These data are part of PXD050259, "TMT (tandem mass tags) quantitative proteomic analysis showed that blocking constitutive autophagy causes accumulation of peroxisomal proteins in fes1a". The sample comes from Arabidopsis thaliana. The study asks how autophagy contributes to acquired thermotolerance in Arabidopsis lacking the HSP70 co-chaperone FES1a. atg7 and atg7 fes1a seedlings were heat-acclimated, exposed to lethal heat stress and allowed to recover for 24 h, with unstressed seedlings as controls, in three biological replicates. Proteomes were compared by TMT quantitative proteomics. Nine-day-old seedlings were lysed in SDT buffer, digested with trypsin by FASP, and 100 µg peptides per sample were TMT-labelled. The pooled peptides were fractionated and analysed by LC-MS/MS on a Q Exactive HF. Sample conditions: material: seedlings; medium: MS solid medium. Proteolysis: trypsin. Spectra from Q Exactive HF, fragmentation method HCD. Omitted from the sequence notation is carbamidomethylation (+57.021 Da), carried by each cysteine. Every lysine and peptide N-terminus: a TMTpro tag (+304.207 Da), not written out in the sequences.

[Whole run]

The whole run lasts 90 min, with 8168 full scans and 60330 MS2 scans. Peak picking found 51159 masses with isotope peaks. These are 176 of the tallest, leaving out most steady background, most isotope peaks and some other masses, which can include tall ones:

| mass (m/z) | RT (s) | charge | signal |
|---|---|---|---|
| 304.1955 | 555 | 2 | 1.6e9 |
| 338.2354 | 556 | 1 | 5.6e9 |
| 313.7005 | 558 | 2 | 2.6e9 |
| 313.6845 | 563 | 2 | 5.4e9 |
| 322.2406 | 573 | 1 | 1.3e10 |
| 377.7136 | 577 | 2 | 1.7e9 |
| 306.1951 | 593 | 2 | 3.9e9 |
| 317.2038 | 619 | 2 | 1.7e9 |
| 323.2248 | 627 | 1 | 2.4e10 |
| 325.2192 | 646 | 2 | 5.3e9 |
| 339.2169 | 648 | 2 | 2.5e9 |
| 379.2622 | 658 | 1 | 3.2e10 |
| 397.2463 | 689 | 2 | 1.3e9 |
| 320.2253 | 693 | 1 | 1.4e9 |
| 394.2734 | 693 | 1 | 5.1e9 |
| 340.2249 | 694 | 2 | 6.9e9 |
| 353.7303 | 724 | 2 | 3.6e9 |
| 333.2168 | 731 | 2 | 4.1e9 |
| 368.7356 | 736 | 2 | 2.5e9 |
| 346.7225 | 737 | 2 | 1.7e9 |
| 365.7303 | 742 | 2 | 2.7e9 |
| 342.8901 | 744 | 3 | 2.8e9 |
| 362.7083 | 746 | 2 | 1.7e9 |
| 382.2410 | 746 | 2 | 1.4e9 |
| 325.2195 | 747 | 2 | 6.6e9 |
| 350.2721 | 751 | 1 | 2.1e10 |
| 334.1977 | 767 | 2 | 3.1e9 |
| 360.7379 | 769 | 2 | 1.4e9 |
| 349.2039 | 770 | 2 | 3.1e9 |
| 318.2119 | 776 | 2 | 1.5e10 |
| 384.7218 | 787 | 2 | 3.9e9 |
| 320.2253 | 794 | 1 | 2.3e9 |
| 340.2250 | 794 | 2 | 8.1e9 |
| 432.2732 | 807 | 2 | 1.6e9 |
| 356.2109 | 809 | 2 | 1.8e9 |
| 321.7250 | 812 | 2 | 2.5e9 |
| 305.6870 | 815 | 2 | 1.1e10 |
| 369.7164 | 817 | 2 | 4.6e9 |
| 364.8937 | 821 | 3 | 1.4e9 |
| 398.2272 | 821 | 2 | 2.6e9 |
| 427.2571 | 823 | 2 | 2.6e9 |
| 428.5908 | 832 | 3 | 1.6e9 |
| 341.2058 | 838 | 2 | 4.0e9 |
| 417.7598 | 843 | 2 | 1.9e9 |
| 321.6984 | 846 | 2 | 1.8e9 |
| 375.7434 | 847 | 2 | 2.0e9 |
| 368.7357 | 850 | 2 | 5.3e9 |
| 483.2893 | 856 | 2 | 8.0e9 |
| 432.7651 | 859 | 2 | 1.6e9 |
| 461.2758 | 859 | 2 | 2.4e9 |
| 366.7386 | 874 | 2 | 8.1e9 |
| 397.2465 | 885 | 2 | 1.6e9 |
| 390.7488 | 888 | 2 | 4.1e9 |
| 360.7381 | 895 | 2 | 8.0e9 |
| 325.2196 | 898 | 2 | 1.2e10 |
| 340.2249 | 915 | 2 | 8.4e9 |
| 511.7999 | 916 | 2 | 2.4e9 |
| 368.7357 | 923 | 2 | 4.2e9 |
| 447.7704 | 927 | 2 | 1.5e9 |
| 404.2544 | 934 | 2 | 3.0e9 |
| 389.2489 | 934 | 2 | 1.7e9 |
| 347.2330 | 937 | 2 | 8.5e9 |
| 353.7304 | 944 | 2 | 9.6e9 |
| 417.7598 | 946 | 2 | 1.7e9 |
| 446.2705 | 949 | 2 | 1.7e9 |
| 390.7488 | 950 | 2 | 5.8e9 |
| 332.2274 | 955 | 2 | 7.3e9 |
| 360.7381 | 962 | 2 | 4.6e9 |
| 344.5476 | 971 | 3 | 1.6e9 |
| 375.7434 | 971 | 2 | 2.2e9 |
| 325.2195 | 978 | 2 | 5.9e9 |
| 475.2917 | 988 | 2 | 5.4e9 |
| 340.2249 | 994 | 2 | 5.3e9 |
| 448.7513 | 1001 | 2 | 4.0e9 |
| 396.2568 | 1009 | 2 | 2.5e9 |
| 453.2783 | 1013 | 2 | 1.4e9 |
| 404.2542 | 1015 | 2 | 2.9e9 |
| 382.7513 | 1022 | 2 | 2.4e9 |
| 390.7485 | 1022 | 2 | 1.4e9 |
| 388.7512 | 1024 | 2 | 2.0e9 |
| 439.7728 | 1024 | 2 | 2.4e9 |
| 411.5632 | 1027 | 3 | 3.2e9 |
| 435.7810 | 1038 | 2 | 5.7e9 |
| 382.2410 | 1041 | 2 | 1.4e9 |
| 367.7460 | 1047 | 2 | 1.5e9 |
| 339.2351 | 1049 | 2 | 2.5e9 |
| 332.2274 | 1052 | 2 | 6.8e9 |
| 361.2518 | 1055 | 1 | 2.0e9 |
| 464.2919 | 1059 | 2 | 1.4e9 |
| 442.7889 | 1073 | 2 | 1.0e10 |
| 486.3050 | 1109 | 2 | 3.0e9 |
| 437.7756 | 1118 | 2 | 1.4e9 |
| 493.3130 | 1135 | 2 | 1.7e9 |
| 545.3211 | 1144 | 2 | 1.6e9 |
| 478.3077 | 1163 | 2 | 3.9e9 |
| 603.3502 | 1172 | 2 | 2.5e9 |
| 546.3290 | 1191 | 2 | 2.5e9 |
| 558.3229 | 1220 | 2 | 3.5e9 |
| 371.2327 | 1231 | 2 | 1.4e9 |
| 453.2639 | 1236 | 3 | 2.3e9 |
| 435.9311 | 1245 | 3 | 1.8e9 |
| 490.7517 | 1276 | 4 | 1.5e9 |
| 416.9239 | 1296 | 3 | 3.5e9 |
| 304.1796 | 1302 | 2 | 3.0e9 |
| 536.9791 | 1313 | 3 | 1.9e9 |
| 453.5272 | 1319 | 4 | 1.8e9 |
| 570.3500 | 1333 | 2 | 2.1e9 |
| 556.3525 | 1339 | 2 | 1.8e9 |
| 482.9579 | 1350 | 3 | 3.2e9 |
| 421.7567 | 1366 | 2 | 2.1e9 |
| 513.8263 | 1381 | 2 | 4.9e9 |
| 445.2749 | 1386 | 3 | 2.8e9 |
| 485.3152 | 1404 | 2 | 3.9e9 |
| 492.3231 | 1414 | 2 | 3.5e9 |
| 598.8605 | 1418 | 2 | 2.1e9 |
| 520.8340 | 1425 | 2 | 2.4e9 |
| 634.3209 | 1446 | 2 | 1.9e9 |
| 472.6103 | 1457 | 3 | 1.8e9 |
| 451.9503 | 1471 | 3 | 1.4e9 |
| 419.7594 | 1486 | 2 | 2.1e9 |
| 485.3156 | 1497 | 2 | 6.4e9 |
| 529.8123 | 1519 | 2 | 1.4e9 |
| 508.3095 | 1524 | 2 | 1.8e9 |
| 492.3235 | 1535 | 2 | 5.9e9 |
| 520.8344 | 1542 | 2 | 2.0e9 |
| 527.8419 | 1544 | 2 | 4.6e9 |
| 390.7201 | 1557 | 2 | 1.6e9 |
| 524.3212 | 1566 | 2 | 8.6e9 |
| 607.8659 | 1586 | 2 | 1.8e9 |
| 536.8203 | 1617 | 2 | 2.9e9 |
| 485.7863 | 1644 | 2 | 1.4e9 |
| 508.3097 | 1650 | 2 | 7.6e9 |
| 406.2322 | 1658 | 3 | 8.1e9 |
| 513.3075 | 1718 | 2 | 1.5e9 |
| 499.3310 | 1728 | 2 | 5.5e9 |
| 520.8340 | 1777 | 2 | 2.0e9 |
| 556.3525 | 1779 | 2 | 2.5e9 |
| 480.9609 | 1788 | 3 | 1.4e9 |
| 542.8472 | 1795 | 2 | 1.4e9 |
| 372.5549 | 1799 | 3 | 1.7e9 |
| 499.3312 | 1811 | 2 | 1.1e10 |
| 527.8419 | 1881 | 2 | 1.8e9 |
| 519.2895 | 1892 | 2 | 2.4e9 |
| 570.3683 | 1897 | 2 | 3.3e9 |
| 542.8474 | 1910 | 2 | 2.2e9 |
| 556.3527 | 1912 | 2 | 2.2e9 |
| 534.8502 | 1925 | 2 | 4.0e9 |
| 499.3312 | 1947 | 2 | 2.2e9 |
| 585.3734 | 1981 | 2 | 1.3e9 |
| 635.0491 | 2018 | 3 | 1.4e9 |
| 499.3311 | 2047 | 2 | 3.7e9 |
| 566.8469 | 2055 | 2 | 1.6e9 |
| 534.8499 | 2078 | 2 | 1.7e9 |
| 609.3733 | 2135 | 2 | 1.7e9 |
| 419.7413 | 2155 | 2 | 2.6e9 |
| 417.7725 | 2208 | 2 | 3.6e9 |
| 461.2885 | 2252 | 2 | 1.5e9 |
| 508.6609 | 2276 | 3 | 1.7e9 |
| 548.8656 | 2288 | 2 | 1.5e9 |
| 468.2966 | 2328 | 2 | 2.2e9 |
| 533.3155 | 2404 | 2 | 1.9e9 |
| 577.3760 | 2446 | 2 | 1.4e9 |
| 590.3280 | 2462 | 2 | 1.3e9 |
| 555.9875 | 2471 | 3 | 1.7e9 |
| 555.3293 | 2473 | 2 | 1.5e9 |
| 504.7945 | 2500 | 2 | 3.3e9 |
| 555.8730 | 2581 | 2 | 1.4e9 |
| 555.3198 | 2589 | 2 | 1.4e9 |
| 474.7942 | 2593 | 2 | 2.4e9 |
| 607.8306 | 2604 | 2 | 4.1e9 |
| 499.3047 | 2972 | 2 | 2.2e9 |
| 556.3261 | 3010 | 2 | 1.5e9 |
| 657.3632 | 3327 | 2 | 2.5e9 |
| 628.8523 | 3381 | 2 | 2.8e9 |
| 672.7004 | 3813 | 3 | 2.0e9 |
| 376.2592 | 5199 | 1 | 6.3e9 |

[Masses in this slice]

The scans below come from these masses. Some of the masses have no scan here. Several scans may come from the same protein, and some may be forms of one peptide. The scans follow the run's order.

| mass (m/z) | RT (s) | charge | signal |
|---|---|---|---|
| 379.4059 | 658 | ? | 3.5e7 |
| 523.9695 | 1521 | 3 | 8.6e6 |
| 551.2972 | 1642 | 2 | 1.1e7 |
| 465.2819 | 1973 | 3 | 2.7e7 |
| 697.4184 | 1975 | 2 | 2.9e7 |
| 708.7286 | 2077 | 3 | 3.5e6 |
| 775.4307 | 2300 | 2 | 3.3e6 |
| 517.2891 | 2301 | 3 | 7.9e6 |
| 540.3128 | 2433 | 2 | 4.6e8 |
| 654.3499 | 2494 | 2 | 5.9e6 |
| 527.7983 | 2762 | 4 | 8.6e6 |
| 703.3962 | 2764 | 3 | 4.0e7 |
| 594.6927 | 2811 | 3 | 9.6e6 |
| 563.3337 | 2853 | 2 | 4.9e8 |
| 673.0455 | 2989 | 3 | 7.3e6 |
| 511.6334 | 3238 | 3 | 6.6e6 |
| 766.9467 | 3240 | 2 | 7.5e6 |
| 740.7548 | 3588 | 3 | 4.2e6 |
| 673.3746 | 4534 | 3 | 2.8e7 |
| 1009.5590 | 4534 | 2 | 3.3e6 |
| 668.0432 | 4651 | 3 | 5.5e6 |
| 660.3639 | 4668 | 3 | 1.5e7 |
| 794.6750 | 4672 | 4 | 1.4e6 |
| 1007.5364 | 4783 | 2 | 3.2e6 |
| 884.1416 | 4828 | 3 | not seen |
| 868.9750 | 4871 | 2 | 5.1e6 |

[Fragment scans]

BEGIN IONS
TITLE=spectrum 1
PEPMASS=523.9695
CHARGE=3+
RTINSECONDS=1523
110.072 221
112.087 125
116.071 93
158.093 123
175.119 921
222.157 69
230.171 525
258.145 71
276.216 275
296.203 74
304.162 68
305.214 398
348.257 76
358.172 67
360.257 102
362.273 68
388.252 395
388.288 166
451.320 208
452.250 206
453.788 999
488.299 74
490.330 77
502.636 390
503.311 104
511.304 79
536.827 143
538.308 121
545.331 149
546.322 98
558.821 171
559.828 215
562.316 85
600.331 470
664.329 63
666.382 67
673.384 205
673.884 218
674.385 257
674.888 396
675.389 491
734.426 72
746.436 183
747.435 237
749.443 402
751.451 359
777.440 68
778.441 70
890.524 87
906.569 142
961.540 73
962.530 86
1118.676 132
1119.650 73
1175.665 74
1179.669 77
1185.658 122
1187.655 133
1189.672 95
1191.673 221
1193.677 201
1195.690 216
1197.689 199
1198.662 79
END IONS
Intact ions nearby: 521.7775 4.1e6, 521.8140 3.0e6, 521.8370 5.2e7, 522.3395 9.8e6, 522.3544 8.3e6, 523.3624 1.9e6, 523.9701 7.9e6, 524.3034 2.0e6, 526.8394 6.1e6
Putative peptide: M[+15.9949]PN[+0.9840]GKLER - 99%
Source protein: Ferredoxin--nitrite reductase, chloroplastic (NIR1, Q39161)
Peak assignments:
  112.087 imm(R-NH3)
  158.093 y1-NH3
  175.119 y1
  304.162 y2
  305.214 tag ion
  452.250 b1
  453.788 y5^2
  502.636 precursor-CH4SO^3
  511.304 y6^2
  559.828 y7^2
  600.331 b3-CH4SO
  664.329 b3
  906.569 y5

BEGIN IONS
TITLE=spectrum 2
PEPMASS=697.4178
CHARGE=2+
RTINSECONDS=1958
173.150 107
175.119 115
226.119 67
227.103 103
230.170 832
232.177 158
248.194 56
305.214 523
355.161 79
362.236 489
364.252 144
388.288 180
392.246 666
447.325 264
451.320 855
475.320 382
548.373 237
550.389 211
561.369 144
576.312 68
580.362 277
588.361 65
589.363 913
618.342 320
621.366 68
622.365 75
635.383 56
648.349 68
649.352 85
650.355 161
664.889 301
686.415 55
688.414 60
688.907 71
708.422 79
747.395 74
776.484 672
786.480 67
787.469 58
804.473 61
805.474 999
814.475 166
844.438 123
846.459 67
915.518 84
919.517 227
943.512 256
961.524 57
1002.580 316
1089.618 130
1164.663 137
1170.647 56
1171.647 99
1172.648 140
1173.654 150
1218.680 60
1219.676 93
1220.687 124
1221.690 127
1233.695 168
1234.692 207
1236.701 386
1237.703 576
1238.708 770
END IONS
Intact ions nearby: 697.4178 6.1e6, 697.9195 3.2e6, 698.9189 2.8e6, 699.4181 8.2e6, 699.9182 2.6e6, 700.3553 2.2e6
Putative peptide: GINPQEK - 99%
Source protein: Ferredoxin--nitrite reductase, chloroplastic (NIR1, Q39161)
Peak assignments:
  305.214 tag ion
  355.161 internal PQE
  362.236 b1
  447.325 a2
  451.320 y1
  475.320 b2
  561.369 a3
  580.362 y2
  589.363 b3
  686.415 b4
  688.414 precursor-H2O^2
  688.907 precursor-NH3^2
  708.422 y3
  786.480 a5
  787.469 y4-H2O
  805.474 y4
  814.475 b5
  915.518 a6
  919.517 y5
  943.512 b6

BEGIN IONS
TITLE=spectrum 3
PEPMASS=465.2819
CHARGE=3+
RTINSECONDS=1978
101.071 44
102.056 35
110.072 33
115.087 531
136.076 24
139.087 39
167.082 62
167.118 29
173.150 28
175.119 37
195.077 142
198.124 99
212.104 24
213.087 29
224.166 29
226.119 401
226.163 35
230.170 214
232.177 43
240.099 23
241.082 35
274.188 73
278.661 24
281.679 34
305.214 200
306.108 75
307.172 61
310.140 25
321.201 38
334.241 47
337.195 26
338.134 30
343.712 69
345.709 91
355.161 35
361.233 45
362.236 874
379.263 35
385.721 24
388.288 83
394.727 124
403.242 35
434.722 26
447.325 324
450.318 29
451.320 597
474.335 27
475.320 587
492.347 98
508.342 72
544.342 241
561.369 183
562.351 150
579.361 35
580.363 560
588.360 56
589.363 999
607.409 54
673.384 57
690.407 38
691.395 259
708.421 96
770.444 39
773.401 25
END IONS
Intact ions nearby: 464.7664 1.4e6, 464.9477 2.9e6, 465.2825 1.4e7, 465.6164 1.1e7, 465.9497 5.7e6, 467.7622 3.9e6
The same neutral mass as scan 2, in a different charge state and at about the same time. The peaks in common include scan 2's b1, b2, b3, y1, y2 and y3.
Putative peptide: GINPQEK - 99%
Source protein: Ferredoxin--nitrite reductase, chloroplastic (NIR1, Q39161)
Peak assignments:
  101.071 imm(Q)
  102.056 imm(E)
  198.124 internal PQ-CO
  212.104 internal NP
  226.119 internal PQ
  226.163 y1^2
  281.679 y2-H2O^2
  305.214 tag ion
  334.241 a1
  345.709 y3-H2O^2
  355.161 internal PQE
  362.236 b1
  394.727 y4-NH3^2
  403.242 y4^2
  447.325 a2
  451.320 y1
  475.320 b2
  561.369 a3
  562.351 y2-H2O
  580.363 y2
  589.363 b3
  690.407 y3-H2O
  691.395 y3-NH3
  708.421 y3

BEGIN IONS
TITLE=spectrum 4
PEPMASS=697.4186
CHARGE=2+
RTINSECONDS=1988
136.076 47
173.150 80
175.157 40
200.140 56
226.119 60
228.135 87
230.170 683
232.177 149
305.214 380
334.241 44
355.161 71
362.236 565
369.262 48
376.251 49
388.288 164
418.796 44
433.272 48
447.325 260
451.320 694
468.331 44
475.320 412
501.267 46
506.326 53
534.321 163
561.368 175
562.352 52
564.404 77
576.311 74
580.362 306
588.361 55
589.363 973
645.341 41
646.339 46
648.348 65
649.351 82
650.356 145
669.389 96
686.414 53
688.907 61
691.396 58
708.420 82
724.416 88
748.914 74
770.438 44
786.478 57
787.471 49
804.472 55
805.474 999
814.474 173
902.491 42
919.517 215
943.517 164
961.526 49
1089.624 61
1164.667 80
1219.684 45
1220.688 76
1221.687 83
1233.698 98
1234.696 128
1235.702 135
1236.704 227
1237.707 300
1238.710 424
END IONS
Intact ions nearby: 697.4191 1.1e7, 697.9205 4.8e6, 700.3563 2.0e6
Same neutral mass as scan 3, in a different charge state and at about the same time. Recurring here: that scan's b1, b2, b3, y1, y2 and y3.
Putative peptide: GINPQEK - 99%
Source protein: Ferredoxin--nitrite reductase, chloroplastic (NIR1, Q39161)
Peak assignments:
  200.140 internal IN-CO
  226.119 internal PQ
  228.135 internal IN
  305.214 tag ion
  334.241 a1
  355.161 internal PQE
  362.236 b1
  447.325 a2
  451.320 y1
  475.320 b2
  561.368 a3
  562.352 y2-H2O
  580.362 y2
  589.363 b3
  669.389 b4-NH3
  686.414 b4
  688.907 precursor-NH3^2
  691.396 y3-NH3
  708.420 y3
  786.478 a5
  787.471 y4-H2O
  805.474 y4
  814.474 b5
  902.491 y5-NH3
  919.517 y5
  943.517 b6

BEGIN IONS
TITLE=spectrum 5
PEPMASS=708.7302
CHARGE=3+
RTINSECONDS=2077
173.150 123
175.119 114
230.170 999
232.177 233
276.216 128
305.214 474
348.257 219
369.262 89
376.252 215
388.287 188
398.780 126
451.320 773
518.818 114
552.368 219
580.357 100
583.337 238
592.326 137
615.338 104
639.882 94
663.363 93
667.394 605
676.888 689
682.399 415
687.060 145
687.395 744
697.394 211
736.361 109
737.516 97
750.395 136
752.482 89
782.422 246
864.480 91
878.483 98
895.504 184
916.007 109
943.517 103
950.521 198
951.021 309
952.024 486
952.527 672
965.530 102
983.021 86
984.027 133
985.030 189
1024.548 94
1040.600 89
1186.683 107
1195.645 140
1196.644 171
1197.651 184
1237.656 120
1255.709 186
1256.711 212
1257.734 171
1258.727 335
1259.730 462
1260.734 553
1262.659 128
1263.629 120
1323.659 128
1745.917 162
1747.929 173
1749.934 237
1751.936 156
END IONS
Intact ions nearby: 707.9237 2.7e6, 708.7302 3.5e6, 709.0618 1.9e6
Putative peptide: KSM[+15.9949]EELDSEK - 99%
Source protein: Ferredoxin--nitrite reductase, chloroplastic (NIR1, Q39161)
Peak assignments:
  305.214 tag ion
  369.262 b1^2
  451.320 y1
  580.357 y2
  615.338 b5^2
  663.363 b6-NH3^2
  667.394 y3
  687.395 precursor-CH4SO^3
  737.516 b1
  782.422 y4
  878.483 y5-NH3
  895.504 y5
  1024.548 y6
  1323.659 y9-CH4SO

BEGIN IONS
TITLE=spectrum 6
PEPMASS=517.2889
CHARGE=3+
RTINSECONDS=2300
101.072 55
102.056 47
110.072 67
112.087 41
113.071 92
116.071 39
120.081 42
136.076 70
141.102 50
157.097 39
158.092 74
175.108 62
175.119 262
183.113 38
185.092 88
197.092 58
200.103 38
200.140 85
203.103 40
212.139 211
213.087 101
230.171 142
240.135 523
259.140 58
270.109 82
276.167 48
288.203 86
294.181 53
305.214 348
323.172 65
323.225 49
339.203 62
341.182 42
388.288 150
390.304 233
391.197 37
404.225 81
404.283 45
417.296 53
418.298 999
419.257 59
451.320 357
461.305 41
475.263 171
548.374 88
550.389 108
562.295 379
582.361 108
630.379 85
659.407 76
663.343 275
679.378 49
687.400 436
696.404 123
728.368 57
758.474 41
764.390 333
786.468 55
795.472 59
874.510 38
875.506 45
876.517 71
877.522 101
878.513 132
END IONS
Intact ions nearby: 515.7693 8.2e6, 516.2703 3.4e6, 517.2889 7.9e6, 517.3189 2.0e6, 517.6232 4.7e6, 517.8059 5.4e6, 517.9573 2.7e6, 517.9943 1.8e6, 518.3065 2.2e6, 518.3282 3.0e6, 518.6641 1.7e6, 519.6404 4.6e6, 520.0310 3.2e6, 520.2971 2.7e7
Putative peptide: LPN[+0.9840]GVTTSAQTR - 95%
Source protein: Ferredoxin--nitrite reductase, chloroplastic (NIR1, Q39161)
Peak assignments:
  101.072 imm(Q)
  112.087 imm(R-NH3)
  157.097 internal GV
  158.092 y1-NH3
  175.108 internal TT-CO
  175.119 y1
  185.092 internal PN[+0.9840]-CO
  200.103 internal AQ
  203.103 internal TT
  213.087 internal PN[+0.9840]
  259.140 y2-NH3
  270.109 internal PN[+0.9840]G
  276.167 y2
  305.214 tag ion
  323.172 y6-H2O^2
  390.304 a1
  404.225 y3
  418.298 b1
  475.263 y4
  562.295 y5
  630.379 b3
  659.407 a4
  663.343 y6
  687.400 b4
  758.474 a5
  764.390 y7
  786.468 b5

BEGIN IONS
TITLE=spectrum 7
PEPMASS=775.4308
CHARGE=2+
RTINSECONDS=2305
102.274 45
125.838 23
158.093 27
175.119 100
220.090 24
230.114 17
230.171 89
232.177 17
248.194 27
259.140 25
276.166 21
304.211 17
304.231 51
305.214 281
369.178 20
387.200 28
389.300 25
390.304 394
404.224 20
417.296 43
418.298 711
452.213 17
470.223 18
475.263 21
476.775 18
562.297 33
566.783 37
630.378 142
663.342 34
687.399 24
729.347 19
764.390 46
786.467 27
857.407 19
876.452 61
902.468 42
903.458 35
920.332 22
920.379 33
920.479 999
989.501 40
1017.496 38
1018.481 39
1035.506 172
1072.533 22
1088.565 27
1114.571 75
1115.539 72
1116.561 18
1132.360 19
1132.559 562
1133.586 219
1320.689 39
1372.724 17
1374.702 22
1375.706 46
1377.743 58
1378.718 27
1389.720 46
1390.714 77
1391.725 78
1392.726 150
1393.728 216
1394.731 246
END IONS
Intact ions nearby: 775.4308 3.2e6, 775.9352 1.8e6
The same neutral mass as scan 6, at another charge and at about the same time. Recurring here: scan 6's b5, y1, y2, y3, y4, y5, y6 and y7.
Putative peptide: LPN[+0.9840]GVTTSAQTR - 99%
Source protein: Ferredoxin--nitrite reductase, chloroplastic (NIR1, Q39161)
Peak assignments:
  158.093 y1-NH3
  175.119 y1
  230.114 internal QT
  259.140 y2-NH3
  276.166 y2
  305.214 tag ion
  369.178 internal PN[+0.9840]GV
  387.200 y3-NH3
  390.304 a1
  404.224 y3
  418.298 b1
  470.223 internal PN[+0.9840]GVT
  475.263 y4
  562.297 y5
  566.783 y11^2
  630.378 b3
  663.342 y6
  687.399 b4
  764.390 y7
  786.467 b5
  902.468 y9-H2O
  903.458 y9-NH3
  920.479 y9
  1017.496 y10-H2O
  1018.481 y10-NH3
  1035.506 y10
  1115.539 y11-NH3
  1132.559 y11

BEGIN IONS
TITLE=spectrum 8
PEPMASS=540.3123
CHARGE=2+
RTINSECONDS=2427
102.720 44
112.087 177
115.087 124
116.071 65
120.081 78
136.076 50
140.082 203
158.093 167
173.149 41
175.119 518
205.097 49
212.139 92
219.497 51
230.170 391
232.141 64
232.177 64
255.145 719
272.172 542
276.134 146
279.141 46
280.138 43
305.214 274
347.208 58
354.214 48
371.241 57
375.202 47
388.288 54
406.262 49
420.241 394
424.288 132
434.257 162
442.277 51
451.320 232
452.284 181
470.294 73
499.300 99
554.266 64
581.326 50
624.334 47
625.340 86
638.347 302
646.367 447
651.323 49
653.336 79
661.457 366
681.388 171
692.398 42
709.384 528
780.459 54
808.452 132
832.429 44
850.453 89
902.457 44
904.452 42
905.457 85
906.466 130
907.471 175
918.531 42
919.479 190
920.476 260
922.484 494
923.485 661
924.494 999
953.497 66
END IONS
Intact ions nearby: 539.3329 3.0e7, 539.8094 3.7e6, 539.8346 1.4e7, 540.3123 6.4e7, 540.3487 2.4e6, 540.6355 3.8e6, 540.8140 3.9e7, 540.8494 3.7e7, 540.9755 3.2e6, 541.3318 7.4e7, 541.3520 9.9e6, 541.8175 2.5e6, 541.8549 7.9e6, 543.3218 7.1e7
Putative peptide: EFGAVPR - 99%
Source protein: Ferredoxin--nitrite reductase, chloroplastic (NIR1, Q39161)
Peak assignments:
  112.087 imm(R-NH3)
  120.081 imm(F)
  158.093 y1-NH3
  175.119 y1
  255.145 y2-NH3
  272.172 y2
  276.134 internal FGA
  305.214 tag ion
  354.214 y3-NH3
  371.241 y3
  375.202 internal FGAV
  406.262 a1
  434.257 b1
  442.277 y4
  499.300 y5
  581.326 b2
  638.347 b3
  646.367 y6
  681.388 a4
  709.384 b4
  780.459 a5
  808.452 b5

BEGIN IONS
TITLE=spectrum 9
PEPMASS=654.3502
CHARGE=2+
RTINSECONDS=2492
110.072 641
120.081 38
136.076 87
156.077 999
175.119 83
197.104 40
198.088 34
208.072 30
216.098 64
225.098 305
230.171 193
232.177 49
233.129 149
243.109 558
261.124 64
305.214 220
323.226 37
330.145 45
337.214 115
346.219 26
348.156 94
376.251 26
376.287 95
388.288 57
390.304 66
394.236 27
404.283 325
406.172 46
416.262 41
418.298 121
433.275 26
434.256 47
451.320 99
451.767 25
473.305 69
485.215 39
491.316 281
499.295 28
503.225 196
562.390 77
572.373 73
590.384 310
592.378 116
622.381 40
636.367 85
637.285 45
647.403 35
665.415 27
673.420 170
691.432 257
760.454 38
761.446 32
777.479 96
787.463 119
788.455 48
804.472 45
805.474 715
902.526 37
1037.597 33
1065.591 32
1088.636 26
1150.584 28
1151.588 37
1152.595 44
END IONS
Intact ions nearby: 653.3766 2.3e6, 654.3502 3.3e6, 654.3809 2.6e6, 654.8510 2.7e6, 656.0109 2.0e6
Putative peptide: VSVTNPYSH - 99%
Source protein: Probable desiccation-related protein LEA14 (LEA14, O03983)
Peak assignments:
  110.072 imm(H)
  136.076 imm(Y)
  156.077 y1
  198.088 internal TN-H2O
  216.098 internal TN
  225.098 y2-H2O
  233.129 internal PY-CO
  243.109 y2
  261.124 internal PY
  305.214 tag ion
  330.145 internal PYS-H2O
  348.156 internal PYS
  376.287 a1
  404.283 b1
  406.172 y3
  473.305 b2-H2O
  485.215 y4-H2O
  491.316 b2
  503.225 y4
  562.390 a3
  572.373 b3-H2O
  590.384 b3
  673.420 b4-H2O
  691.432 b4
  777.479 a5
  787.463 b5-H2O
  788.455 b5-NH3
  805.474 b5
  902.526 b6
  1037.597 a7
  1065.591 b7

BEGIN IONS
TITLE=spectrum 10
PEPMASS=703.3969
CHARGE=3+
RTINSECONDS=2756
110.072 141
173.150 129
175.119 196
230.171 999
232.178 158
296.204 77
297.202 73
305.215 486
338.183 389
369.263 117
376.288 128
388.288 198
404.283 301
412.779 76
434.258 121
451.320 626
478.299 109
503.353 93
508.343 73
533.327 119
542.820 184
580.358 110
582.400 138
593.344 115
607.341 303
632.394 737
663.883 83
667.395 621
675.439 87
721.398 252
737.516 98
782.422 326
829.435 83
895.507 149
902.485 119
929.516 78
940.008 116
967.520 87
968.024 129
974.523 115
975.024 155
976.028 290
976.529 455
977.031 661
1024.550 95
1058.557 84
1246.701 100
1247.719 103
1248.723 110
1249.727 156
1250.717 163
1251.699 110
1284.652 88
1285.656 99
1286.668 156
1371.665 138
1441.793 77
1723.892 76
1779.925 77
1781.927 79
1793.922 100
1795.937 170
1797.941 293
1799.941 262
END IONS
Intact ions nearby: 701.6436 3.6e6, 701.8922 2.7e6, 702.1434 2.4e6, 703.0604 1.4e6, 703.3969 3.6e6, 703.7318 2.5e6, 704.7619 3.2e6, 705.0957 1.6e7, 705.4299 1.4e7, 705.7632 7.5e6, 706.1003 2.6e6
Relative to scan 5, the neutral mass is about 16.00 Da lighter. Shared peaks include scan 5's b1, b1^2, y1, y2, y3, y4, y5 and y6. Shifted by that mass, divided by the ion's charge: that scan's b5^2 to 607.341.
Putative peptide: KSMEELDSEK - 99%
Source protein: Ferredoxin--nitrite reductase, chloroplastic (NIR1, Q39161)
Peak assignments:
  305.215 tag ion
  369.263 b1^2
  412.779 b2^2
  451.320 y1
  478.299 b3^2
  542.820 b4^2
  580.358 y2
  607.341 b5^2
  663.883 b6^2
  667.395 y3
  721.398 b7^2
  737.516 b1
  782.422 y4
  829.435 b9^2
  895.507 y5
  1024.550 y6
  1371.665 y9
  1441.793 b7

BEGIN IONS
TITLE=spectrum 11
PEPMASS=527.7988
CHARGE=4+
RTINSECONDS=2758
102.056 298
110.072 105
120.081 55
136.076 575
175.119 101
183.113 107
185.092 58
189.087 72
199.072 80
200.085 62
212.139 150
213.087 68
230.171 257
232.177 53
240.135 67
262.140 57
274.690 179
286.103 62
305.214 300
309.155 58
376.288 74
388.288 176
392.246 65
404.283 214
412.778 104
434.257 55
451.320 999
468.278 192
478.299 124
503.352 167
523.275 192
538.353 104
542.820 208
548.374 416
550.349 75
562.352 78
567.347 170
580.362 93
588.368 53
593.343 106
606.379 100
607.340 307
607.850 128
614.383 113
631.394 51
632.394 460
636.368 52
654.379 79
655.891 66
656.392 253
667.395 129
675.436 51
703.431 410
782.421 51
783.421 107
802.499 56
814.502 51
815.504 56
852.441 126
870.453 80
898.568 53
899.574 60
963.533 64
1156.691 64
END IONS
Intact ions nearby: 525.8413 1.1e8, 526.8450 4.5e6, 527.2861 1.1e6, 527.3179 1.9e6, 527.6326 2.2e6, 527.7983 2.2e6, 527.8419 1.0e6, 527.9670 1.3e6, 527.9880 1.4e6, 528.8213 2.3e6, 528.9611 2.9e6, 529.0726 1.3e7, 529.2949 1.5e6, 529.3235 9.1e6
The same neutral mass as scan 10, in a different charge state and at about the same time. Recurring here: that scan's b2^2, b3^2, b4^2, b5^2, y1, y2, y3 and y4.
Putative peptide: KSMEELDSEK - 99%
Source protein: Ferredoxin--nitrite reductase, chloroplastic (NIR1, Q39161)
Peak assignments:
  102.056 imm(E)
  305.214 tag ion
  412.778 b2^2
  451.320 y1
  478.299 b3^2
  542.820 b4^2
  562.352 y2-H2O
  580.362 y2
  607.340 b5^2
  667.395 y3
  782.421 y4

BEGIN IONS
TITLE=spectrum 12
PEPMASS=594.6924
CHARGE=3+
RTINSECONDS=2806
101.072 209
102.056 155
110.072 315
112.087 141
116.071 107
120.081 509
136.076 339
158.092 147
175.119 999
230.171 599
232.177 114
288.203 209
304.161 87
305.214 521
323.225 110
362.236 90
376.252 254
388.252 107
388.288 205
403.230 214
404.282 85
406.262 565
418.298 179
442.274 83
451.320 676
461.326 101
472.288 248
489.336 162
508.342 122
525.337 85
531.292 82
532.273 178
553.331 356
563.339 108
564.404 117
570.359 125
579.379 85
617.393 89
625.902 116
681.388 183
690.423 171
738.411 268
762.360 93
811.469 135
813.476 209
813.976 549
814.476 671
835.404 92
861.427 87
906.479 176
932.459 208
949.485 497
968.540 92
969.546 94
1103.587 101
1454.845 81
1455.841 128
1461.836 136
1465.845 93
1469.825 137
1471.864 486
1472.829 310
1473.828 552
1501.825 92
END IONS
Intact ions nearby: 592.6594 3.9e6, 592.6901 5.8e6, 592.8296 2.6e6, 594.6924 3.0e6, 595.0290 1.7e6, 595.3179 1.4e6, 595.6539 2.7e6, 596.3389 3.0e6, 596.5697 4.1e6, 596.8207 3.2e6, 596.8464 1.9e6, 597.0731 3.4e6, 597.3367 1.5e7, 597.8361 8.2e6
Putative peptide: ALKVTEEVER - 99%
Source protein: Ferredoxin--nitrite reductase, chloroplastic (NIR1, Q39161)
Peak assignments:
  102.056 imm(E)
  112.087 imm(R-NH3)
  158.092 y1-NH3
  175.119 y1
  304.161 y2
  305.214 tag ion
  376.252 b1
  403.230 y3
  461.326 b3^2
  489.336 b2
  532.273 y4
  617.393 b6-NH3^2
  625.902 b6^2
  690.423 b7^2
  762.360 y6
  861.427 y7

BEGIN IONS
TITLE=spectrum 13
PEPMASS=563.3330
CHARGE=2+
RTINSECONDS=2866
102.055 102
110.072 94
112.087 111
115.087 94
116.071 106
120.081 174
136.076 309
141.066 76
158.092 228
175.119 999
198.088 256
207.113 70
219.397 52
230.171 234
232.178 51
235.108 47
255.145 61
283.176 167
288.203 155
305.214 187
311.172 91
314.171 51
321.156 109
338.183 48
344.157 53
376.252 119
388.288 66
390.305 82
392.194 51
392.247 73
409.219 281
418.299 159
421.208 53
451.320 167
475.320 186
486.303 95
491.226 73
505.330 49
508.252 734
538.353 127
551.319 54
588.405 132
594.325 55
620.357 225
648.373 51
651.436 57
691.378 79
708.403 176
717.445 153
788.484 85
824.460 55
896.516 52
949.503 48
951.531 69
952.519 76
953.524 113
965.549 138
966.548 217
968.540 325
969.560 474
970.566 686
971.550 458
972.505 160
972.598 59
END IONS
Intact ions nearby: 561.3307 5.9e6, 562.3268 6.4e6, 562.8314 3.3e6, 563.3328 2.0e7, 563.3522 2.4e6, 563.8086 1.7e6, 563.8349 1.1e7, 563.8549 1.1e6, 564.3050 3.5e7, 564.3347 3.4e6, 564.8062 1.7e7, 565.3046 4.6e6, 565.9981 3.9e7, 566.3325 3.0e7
Putative peptide: AVLEAYR - 99%
Source protein: Ferredoxin--nitrite reductase, chloroplastic (NIR1, Q39161)
Peak assignments:
  102.055 imm(E)
  112.087 imm(R-NH3)
  136.076 imm(Y)
  158.092 y1-NH3
  175.119 y1
  305.214 tag ion
  314.171 internal LEA
  321.156 y2-NH3
  338.183 y2
  376.252 b1
  392.194 y3-NH3
  409.219 y3
  475.320 b2
  588.405 b3
  717.445 b4
  788.484 b5

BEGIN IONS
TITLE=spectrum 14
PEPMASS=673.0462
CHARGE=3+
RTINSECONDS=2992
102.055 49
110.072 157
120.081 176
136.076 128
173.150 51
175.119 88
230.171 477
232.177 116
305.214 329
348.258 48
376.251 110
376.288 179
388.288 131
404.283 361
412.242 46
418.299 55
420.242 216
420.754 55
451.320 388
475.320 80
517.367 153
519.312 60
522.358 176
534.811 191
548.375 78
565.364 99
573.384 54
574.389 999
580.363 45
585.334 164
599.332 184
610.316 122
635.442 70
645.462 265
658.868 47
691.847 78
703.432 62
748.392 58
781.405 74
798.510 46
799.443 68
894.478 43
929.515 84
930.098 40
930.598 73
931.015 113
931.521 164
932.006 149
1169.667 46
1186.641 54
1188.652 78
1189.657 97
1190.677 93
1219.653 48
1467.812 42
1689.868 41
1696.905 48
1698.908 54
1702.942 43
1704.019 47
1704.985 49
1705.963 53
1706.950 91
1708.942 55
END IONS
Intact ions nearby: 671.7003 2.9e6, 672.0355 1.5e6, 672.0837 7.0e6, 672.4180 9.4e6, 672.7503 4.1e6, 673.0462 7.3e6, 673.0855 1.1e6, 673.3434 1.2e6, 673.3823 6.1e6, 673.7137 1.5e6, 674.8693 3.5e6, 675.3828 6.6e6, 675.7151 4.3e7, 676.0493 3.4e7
Putative peptide: DVNRDSVEYLAK - 99%
Source protein: Probable desiccation-related protein LEA14 (LEA14, O03983)
Peak assignments:
  102.055 imm(E)
  136.076 imm(Y)
  305.214 tag ion
  420.242 b1
  451.320 y1
  519.312 b2
  522.358 y2
  610.316 b8^2
  635.442 y3
  691.847 b9^2
  748.392 b10^2
  798.510 y4
  799.443 y11^2

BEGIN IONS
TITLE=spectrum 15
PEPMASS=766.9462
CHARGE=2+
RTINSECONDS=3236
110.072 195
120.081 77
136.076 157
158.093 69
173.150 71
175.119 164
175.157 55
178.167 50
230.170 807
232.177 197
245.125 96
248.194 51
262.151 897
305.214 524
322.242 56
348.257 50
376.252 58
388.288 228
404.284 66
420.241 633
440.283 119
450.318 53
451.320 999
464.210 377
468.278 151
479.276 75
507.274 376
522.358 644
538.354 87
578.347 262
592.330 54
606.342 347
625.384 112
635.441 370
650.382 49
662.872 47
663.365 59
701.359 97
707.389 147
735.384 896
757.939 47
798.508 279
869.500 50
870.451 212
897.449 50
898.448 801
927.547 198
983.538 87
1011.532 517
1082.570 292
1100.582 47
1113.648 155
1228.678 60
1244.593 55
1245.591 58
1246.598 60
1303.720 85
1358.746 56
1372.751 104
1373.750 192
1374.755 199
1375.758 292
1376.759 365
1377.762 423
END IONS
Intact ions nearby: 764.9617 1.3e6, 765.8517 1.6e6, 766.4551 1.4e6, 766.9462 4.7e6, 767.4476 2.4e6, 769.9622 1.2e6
Relative to scan 14, this peptide measures about 484.24 Da lighter. The peaks in common include that scan's b1, y1, y2, y3 and y4.
Putative peptide: DSVEYLAK - 99%
Source protein: Probable desiccation-related protein LEA14 (LEA14, O03983)
Peak assignments:
  136.076 imm(Y)
  305.214 tag ion
  420.241 b1
  451.320 y1
  479.276 a2
  507.274 b2
  522.358 y2
  578.347 a3
  606.342 b3
  635.441 y3
  707.389 a4
  735.384 b4
  757.939 precursor-H2O^2
  798.508 y4
  870.451 a5
  898.448 b5
  927.547 y5
  983.538 a6
  1011.532 b6
  1082.570 b7
  1113.648 y7

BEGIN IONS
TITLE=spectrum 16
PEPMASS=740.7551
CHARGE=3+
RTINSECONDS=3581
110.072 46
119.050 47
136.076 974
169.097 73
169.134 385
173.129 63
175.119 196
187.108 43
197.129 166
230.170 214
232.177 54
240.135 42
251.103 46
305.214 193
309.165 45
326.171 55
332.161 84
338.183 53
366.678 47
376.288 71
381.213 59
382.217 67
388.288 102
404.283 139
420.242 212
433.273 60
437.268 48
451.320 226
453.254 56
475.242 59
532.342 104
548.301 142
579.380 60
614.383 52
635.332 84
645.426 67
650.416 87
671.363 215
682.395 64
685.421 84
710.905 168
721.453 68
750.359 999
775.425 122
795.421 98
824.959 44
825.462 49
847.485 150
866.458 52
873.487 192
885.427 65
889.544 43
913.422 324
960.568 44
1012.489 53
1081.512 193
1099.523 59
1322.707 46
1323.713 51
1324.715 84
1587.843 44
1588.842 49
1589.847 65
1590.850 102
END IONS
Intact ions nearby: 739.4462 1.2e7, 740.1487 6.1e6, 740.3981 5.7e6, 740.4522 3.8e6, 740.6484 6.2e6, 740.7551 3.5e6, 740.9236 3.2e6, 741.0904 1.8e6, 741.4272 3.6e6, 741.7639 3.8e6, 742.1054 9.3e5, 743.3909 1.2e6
Putative peptide: QVLSDLQENPAAAQK - 90%
Source protein: Hsp70-Hsp90 organizing protein 2 (HOP2, Q5XEP2)
Peak assignments:
  305.214 tag ion
  433.273 b1
  451.320 y1
  532.342 b2
  579.380 y2
  645.426 b3
  650.416 y3
  721.453 y4
  847.485 b5
  889.544 y6
  960.568 b6

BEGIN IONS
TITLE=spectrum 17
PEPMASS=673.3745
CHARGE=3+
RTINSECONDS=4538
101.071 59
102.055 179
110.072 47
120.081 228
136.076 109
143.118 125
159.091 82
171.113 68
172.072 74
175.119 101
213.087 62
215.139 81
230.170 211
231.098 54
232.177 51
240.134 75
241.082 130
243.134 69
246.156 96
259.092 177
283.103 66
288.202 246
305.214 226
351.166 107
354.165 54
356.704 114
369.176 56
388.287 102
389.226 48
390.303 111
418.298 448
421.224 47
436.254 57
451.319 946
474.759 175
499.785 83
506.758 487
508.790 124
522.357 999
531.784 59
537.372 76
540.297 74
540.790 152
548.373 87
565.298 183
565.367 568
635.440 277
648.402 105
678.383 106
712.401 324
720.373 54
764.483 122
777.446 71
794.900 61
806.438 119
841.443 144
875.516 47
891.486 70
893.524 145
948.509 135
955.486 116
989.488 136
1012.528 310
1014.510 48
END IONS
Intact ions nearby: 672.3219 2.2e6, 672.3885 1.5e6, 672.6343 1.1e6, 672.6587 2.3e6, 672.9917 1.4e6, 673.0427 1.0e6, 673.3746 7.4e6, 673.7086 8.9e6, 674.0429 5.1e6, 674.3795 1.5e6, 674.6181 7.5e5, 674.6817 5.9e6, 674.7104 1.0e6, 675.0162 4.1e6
Putative peptide: LFM[+15.9949]ENGIEELAK - 99%
Source protein: Ferredoxin--nitrite reductase, chloroplastic (NIR1, Q39161)
Peak assignments:
  102.055 imm(E)
  120.081 imm(F)
  143.118 internal GI-CO
  171.113 internal GI
  172.072 internal NG
  215.139 internal IE-CO
  231.098 internal EE-CO
  241.082 internal EE-H2O
  243.134 internal IE
  259.092 internal EE
  305.214 tag ion
  390.303 a1
  418.298 b1
  451.319 y1
  522.357 y2
  537.372 a2
  565.367 b2
  635.440 y3
  648.402 b3-CH4SO
  712.401 b3
  764.483 y4
  777.446 b4-CH4SO
  841.443 b4
  875.516 y5-H2O
  891.486 b5-CH4SO
  893.524 y5
  948.509 b6-CH4SO
  955.486 b5

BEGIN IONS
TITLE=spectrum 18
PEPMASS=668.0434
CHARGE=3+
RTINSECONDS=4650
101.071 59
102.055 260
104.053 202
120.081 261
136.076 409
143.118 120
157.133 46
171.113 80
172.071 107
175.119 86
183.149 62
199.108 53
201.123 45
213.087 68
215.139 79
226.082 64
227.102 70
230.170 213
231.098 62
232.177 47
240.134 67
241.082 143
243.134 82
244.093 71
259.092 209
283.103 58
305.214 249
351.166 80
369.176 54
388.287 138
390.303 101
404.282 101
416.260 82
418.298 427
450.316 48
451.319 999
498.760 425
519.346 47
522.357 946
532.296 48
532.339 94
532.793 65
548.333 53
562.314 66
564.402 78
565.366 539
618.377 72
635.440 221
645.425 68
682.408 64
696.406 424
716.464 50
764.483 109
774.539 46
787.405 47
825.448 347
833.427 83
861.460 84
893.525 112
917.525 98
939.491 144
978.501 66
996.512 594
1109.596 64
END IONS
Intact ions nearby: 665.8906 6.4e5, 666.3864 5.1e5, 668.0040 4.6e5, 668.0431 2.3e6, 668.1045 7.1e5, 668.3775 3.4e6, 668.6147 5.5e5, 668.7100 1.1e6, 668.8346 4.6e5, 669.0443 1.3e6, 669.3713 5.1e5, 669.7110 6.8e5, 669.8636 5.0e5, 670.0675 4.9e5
Against scan 17, the neutral mass is about 15.99 Da lighter. The peaks in common include scan 17's b1, b2, y1, y2, y3, y4 and y5. Moved by the same mass: scan 17's b3 to 696.406, b4 to 825.448, b5 to 939.491.
Putative peptide: LFMENGIEELAK - 99%
Source protein: Ferredoxin--nitrite reductase, chloroplastic (NIR1, Q39161)
Peak assignments:
  102.055 imm(E)
  104.053 imm(M)
  120.081 imm(F)
  143.118 internal GI-CO
  171.113 internal GI
  172.071 internal NG
  215.139 internal IE-CO
  226.082 internal EN-H2O
  231.098 internal EE-CO
  241.082 internal EE-H2O
  243.134 internal IE
  244.093 internal EN
  259.092 internal EE
  305.214 tag ion
  390.303 a1
  418.298 b1
  451.319 y1
  522.357 y2
  565.366 b2
  635.440 y3
  696.406 b3
  764.483 y4
  825.448 b4
  893.525 y5
  939.491 b5
  978.501 b6-H2O
  996.512 b6
  1109.596 b7

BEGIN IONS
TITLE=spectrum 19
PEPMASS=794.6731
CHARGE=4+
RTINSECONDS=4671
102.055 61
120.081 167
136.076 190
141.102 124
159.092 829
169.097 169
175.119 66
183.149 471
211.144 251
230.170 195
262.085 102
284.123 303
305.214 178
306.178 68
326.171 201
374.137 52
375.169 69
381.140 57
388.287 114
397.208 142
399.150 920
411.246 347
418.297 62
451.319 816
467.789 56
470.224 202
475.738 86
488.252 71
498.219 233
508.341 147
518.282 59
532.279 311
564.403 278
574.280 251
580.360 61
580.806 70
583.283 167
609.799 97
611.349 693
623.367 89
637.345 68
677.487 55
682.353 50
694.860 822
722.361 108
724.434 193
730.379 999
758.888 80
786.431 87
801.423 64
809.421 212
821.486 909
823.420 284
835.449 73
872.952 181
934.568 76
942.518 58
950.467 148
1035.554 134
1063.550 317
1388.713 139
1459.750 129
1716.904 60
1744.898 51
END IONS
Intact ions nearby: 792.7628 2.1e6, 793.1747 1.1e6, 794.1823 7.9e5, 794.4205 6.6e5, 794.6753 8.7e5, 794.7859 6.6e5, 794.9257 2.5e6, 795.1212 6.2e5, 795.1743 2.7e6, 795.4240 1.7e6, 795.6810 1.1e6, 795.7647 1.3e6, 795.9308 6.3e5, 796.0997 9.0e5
Putative peptide: RCEEAIPLDAWVPADDVLPLCK - 99%
Source protein: Ferredoxin--nitrite reductase, chloroplastic (NIR1, Q39161)
Peak assignments:
  102.055 imm(E)
  141.102 internal PA-CO
  159.092 imm(W)
  169.097 internal PA
  183.149 internal IP-CO
  211.144 internal IP
  284.123 internal PAD
  305.214 tag ion
  306.178 y2^2
  326.171 internal PLD
  397.208 internal PLDA
  399.150 internal PADD
  411.246 y4^2
  451.319 y1
  467.789 y5^2
  475.738 b5^2
  498.219 internal PADDV
  532.279 b6^2
  580.806 b7^2
  583.283 internal PLDAW
  611.349 y2
  637.345 b8^2
  682.353 internal PLDAWV
  694.860 b9^2
  724.434 y3
  730.379 b10^2
  821.486 y4
  823.420 b11^2
  872.952 b12^2
  934.568 y5
  950.467 b5
  1035.554 a6
  1063.550 b6
  1388.713 b9
  1459.750 b10
  1716.904 a12
  1744.898 b12

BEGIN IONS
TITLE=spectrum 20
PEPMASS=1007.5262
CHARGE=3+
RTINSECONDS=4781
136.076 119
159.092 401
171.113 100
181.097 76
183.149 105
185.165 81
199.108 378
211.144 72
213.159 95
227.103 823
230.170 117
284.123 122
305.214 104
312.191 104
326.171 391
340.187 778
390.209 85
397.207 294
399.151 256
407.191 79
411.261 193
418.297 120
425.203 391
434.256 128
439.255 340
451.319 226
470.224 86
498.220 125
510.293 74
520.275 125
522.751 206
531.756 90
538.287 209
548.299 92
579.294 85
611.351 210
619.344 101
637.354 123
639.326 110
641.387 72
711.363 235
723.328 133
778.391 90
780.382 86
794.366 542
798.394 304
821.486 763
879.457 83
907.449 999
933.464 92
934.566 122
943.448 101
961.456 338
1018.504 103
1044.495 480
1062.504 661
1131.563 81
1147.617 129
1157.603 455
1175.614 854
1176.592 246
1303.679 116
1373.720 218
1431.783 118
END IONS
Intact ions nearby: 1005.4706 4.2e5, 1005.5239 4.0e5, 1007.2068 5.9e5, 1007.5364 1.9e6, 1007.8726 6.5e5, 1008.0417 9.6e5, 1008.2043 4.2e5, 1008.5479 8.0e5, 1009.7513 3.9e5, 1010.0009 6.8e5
Putative peptide: CEEAIPLDAWVPADDVLPLCK isolated at M+1 - 85%; else another sequence or form - 15%
Source protein: Ferredoxin--nitrite reductase, chloroplastic (NIR1, Q39161)
Peak assignments:
  159.092 imm(W)
  284.123 internal PAD
  305.214 tag ion
  326.171 internal PLD
  397.207 internal PLDA
  399.151 internal PADD
  439.255 internal IPLD
  451.319 y1
  498.220 internal PADDV
  611.351 y2
  723.328 b3
  794.366 b4
  821.486 y4
  879.457 a5
  907.449 b5
  934.566 y5
  1431.783 y10

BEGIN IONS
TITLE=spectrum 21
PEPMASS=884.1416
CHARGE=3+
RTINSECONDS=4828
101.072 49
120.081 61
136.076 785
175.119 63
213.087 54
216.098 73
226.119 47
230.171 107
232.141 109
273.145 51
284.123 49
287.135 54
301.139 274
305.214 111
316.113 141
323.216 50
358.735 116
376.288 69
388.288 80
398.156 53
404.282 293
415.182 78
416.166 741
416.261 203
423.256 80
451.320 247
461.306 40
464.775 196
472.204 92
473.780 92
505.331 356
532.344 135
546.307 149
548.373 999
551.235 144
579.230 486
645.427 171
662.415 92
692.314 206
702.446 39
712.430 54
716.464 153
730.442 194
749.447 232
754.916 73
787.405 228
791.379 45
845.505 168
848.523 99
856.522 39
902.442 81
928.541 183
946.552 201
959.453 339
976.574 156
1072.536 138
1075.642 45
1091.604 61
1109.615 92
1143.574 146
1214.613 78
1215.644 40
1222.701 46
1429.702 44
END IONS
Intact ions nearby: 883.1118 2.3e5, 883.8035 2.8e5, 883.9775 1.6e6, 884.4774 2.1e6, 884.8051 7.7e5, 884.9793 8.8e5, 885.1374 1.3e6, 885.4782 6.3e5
Putative peptide: not identified
Some peaks fit a peptide that may have been co-isolated: VQLAETYLSQAALGDANADAIGR (3+), giving y1 175.119, y2 232.141, y4 416.261, b2 532.344, b3 645.427, b4 716.464, y8 787.405, b5 845.505, b6 946.552, y10 959.453, y11 1072.536, b7 1109.615, y12 1143.574, y13 1214.613, b8 1222.701, y15 1429.702

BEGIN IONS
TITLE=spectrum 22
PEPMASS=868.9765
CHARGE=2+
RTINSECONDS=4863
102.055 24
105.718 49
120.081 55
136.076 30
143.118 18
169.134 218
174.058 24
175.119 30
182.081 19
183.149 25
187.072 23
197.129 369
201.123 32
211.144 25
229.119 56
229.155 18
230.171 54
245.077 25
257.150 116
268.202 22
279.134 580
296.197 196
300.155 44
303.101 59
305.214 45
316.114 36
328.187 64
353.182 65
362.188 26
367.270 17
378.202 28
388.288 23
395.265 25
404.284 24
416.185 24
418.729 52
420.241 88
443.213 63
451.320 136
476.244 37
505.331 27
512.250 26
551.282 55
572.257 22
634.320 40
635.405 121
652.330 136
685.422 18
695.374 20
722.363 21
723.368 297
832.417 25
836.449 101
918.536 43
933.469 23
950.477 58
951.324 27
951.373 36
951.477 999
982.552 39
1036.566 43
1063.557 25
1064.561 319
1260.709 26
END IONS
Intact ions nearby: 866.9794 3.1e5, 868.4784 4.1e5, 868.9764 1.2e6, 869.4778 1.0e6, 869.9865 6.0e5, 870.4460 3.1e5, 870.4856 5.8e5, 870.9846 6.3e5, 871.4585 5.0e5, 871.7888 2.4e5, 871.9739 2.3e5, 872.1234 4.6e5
Putative peptide: DMTALDIPVVVPY - 99%
Source protein: Probable desiccation-related protein LEA14 (LEA14, O03983)
Peak assignments:
  136.076 imm(Y)
  169.134 internal PV-CO
  182.081 y1
  183.149 internal IP-CO
  197.129 internal PV
  201.123 internal LD-CO
  211.144 internal IP
  229.119 internal LD
  279.134 y2
  296.197 internal PVV
  300.155 internal ALD
  305.214 tag ion
  378.202 y3
  395.265 internal PVVV
  420.241 b1
  551.282 b2
  634.320 b3-H2O
  652.330 b3
  695.374 a4
  723.368 b4
  836.449 b5
  933.469 b6-H2O
  951.477 b6
  1036.566 a7
  1064.561 b7

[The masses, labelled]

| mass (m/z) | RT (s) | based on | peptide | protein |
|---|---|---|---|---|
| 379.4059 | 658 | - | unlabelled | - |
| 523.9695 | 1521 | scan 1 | M[+15.9949]PN[+0.9840]GKLER | NIR1 |
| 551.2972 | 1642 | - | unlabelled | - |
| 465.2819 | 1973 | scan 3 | GINPQEK | NIR1 |
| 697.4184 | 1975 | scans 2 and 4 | GINPQEK | NIR1 |
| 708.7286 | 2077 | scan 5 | KSM[+15.9949]EELDSEK | NIR1 |
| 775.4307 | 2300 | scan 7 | LPN[+0.9840]GVTTSAQTR | NIR1 |
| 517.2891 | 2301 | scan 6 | LPN[+0.9840]GVTTSAQTR | NIR1 |
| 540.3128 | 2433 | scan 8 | EFGAVPR | NIR1 |
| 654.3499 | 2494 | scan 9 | VSVTNPYSH | LEA14 |
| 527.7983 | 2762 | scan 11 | KSMEELDSEK | NIR1 |
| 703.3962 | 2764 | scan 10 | KSMEELDSEK | NIR1 |
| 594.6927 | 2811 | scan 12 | ALKVTEEVER | NIR1 |
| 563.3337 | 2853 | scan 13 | AVLEAYR | NIR1 |
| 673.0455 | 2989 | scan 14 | DVNRDSVEYLAK | LEA14 |
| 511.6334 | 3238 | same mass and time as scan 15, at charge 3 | DSVEYLAK | LEA14 |
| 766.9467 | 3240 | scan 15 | DSVEYLAK | LEA14 |
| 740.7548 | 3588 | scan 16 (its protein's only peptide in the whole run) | QVLSDLQENPAAAQK | HOP2 (rests on one peptide) |
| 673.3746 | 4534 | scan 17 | LFM[+15.9949]ENGIEELAK | NIR1 |
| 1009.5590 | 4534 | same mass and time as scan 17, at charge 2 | LFM[+15.9949]ENGIEELAK | NIR1 |
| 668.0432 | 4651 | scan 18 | LFMENGIEELAK | NIR1 |
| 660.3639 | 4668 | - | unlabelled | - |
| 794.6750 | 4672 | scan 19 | RCEEAIPLDAWVPADDVLPLCK | NIR1 |
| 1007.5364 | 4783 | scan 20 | CEEAIPLDAWVPADDVLPLCK isolated at M+1 | NIR1 |
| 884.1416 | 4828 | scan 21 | unlabelled | - |
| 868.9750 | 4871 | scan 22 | DMTALDIPVVVPY | LEA14 |

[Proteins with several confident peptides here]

- Scans 1, 2, 3, 4, 5, 6, 7, 8, 10, 11, 12, 13, 17, 18, 19 and 20: 10 peptides of Ferredoxin--nitrite reductase, chloroplastic (NIR1, Q39161). These scans cover residues 66-72, 82-103, 135-146, 292-320, 353-360, 481-490 and 573-579 of its 586 residues.
- Scans 9, 14, 15 and 22: 4 peptides of Probable desiccation-related protein LEA14 (LEA14, O03983). These scans cover residues 33-53 and 86-98 of its 151 residues.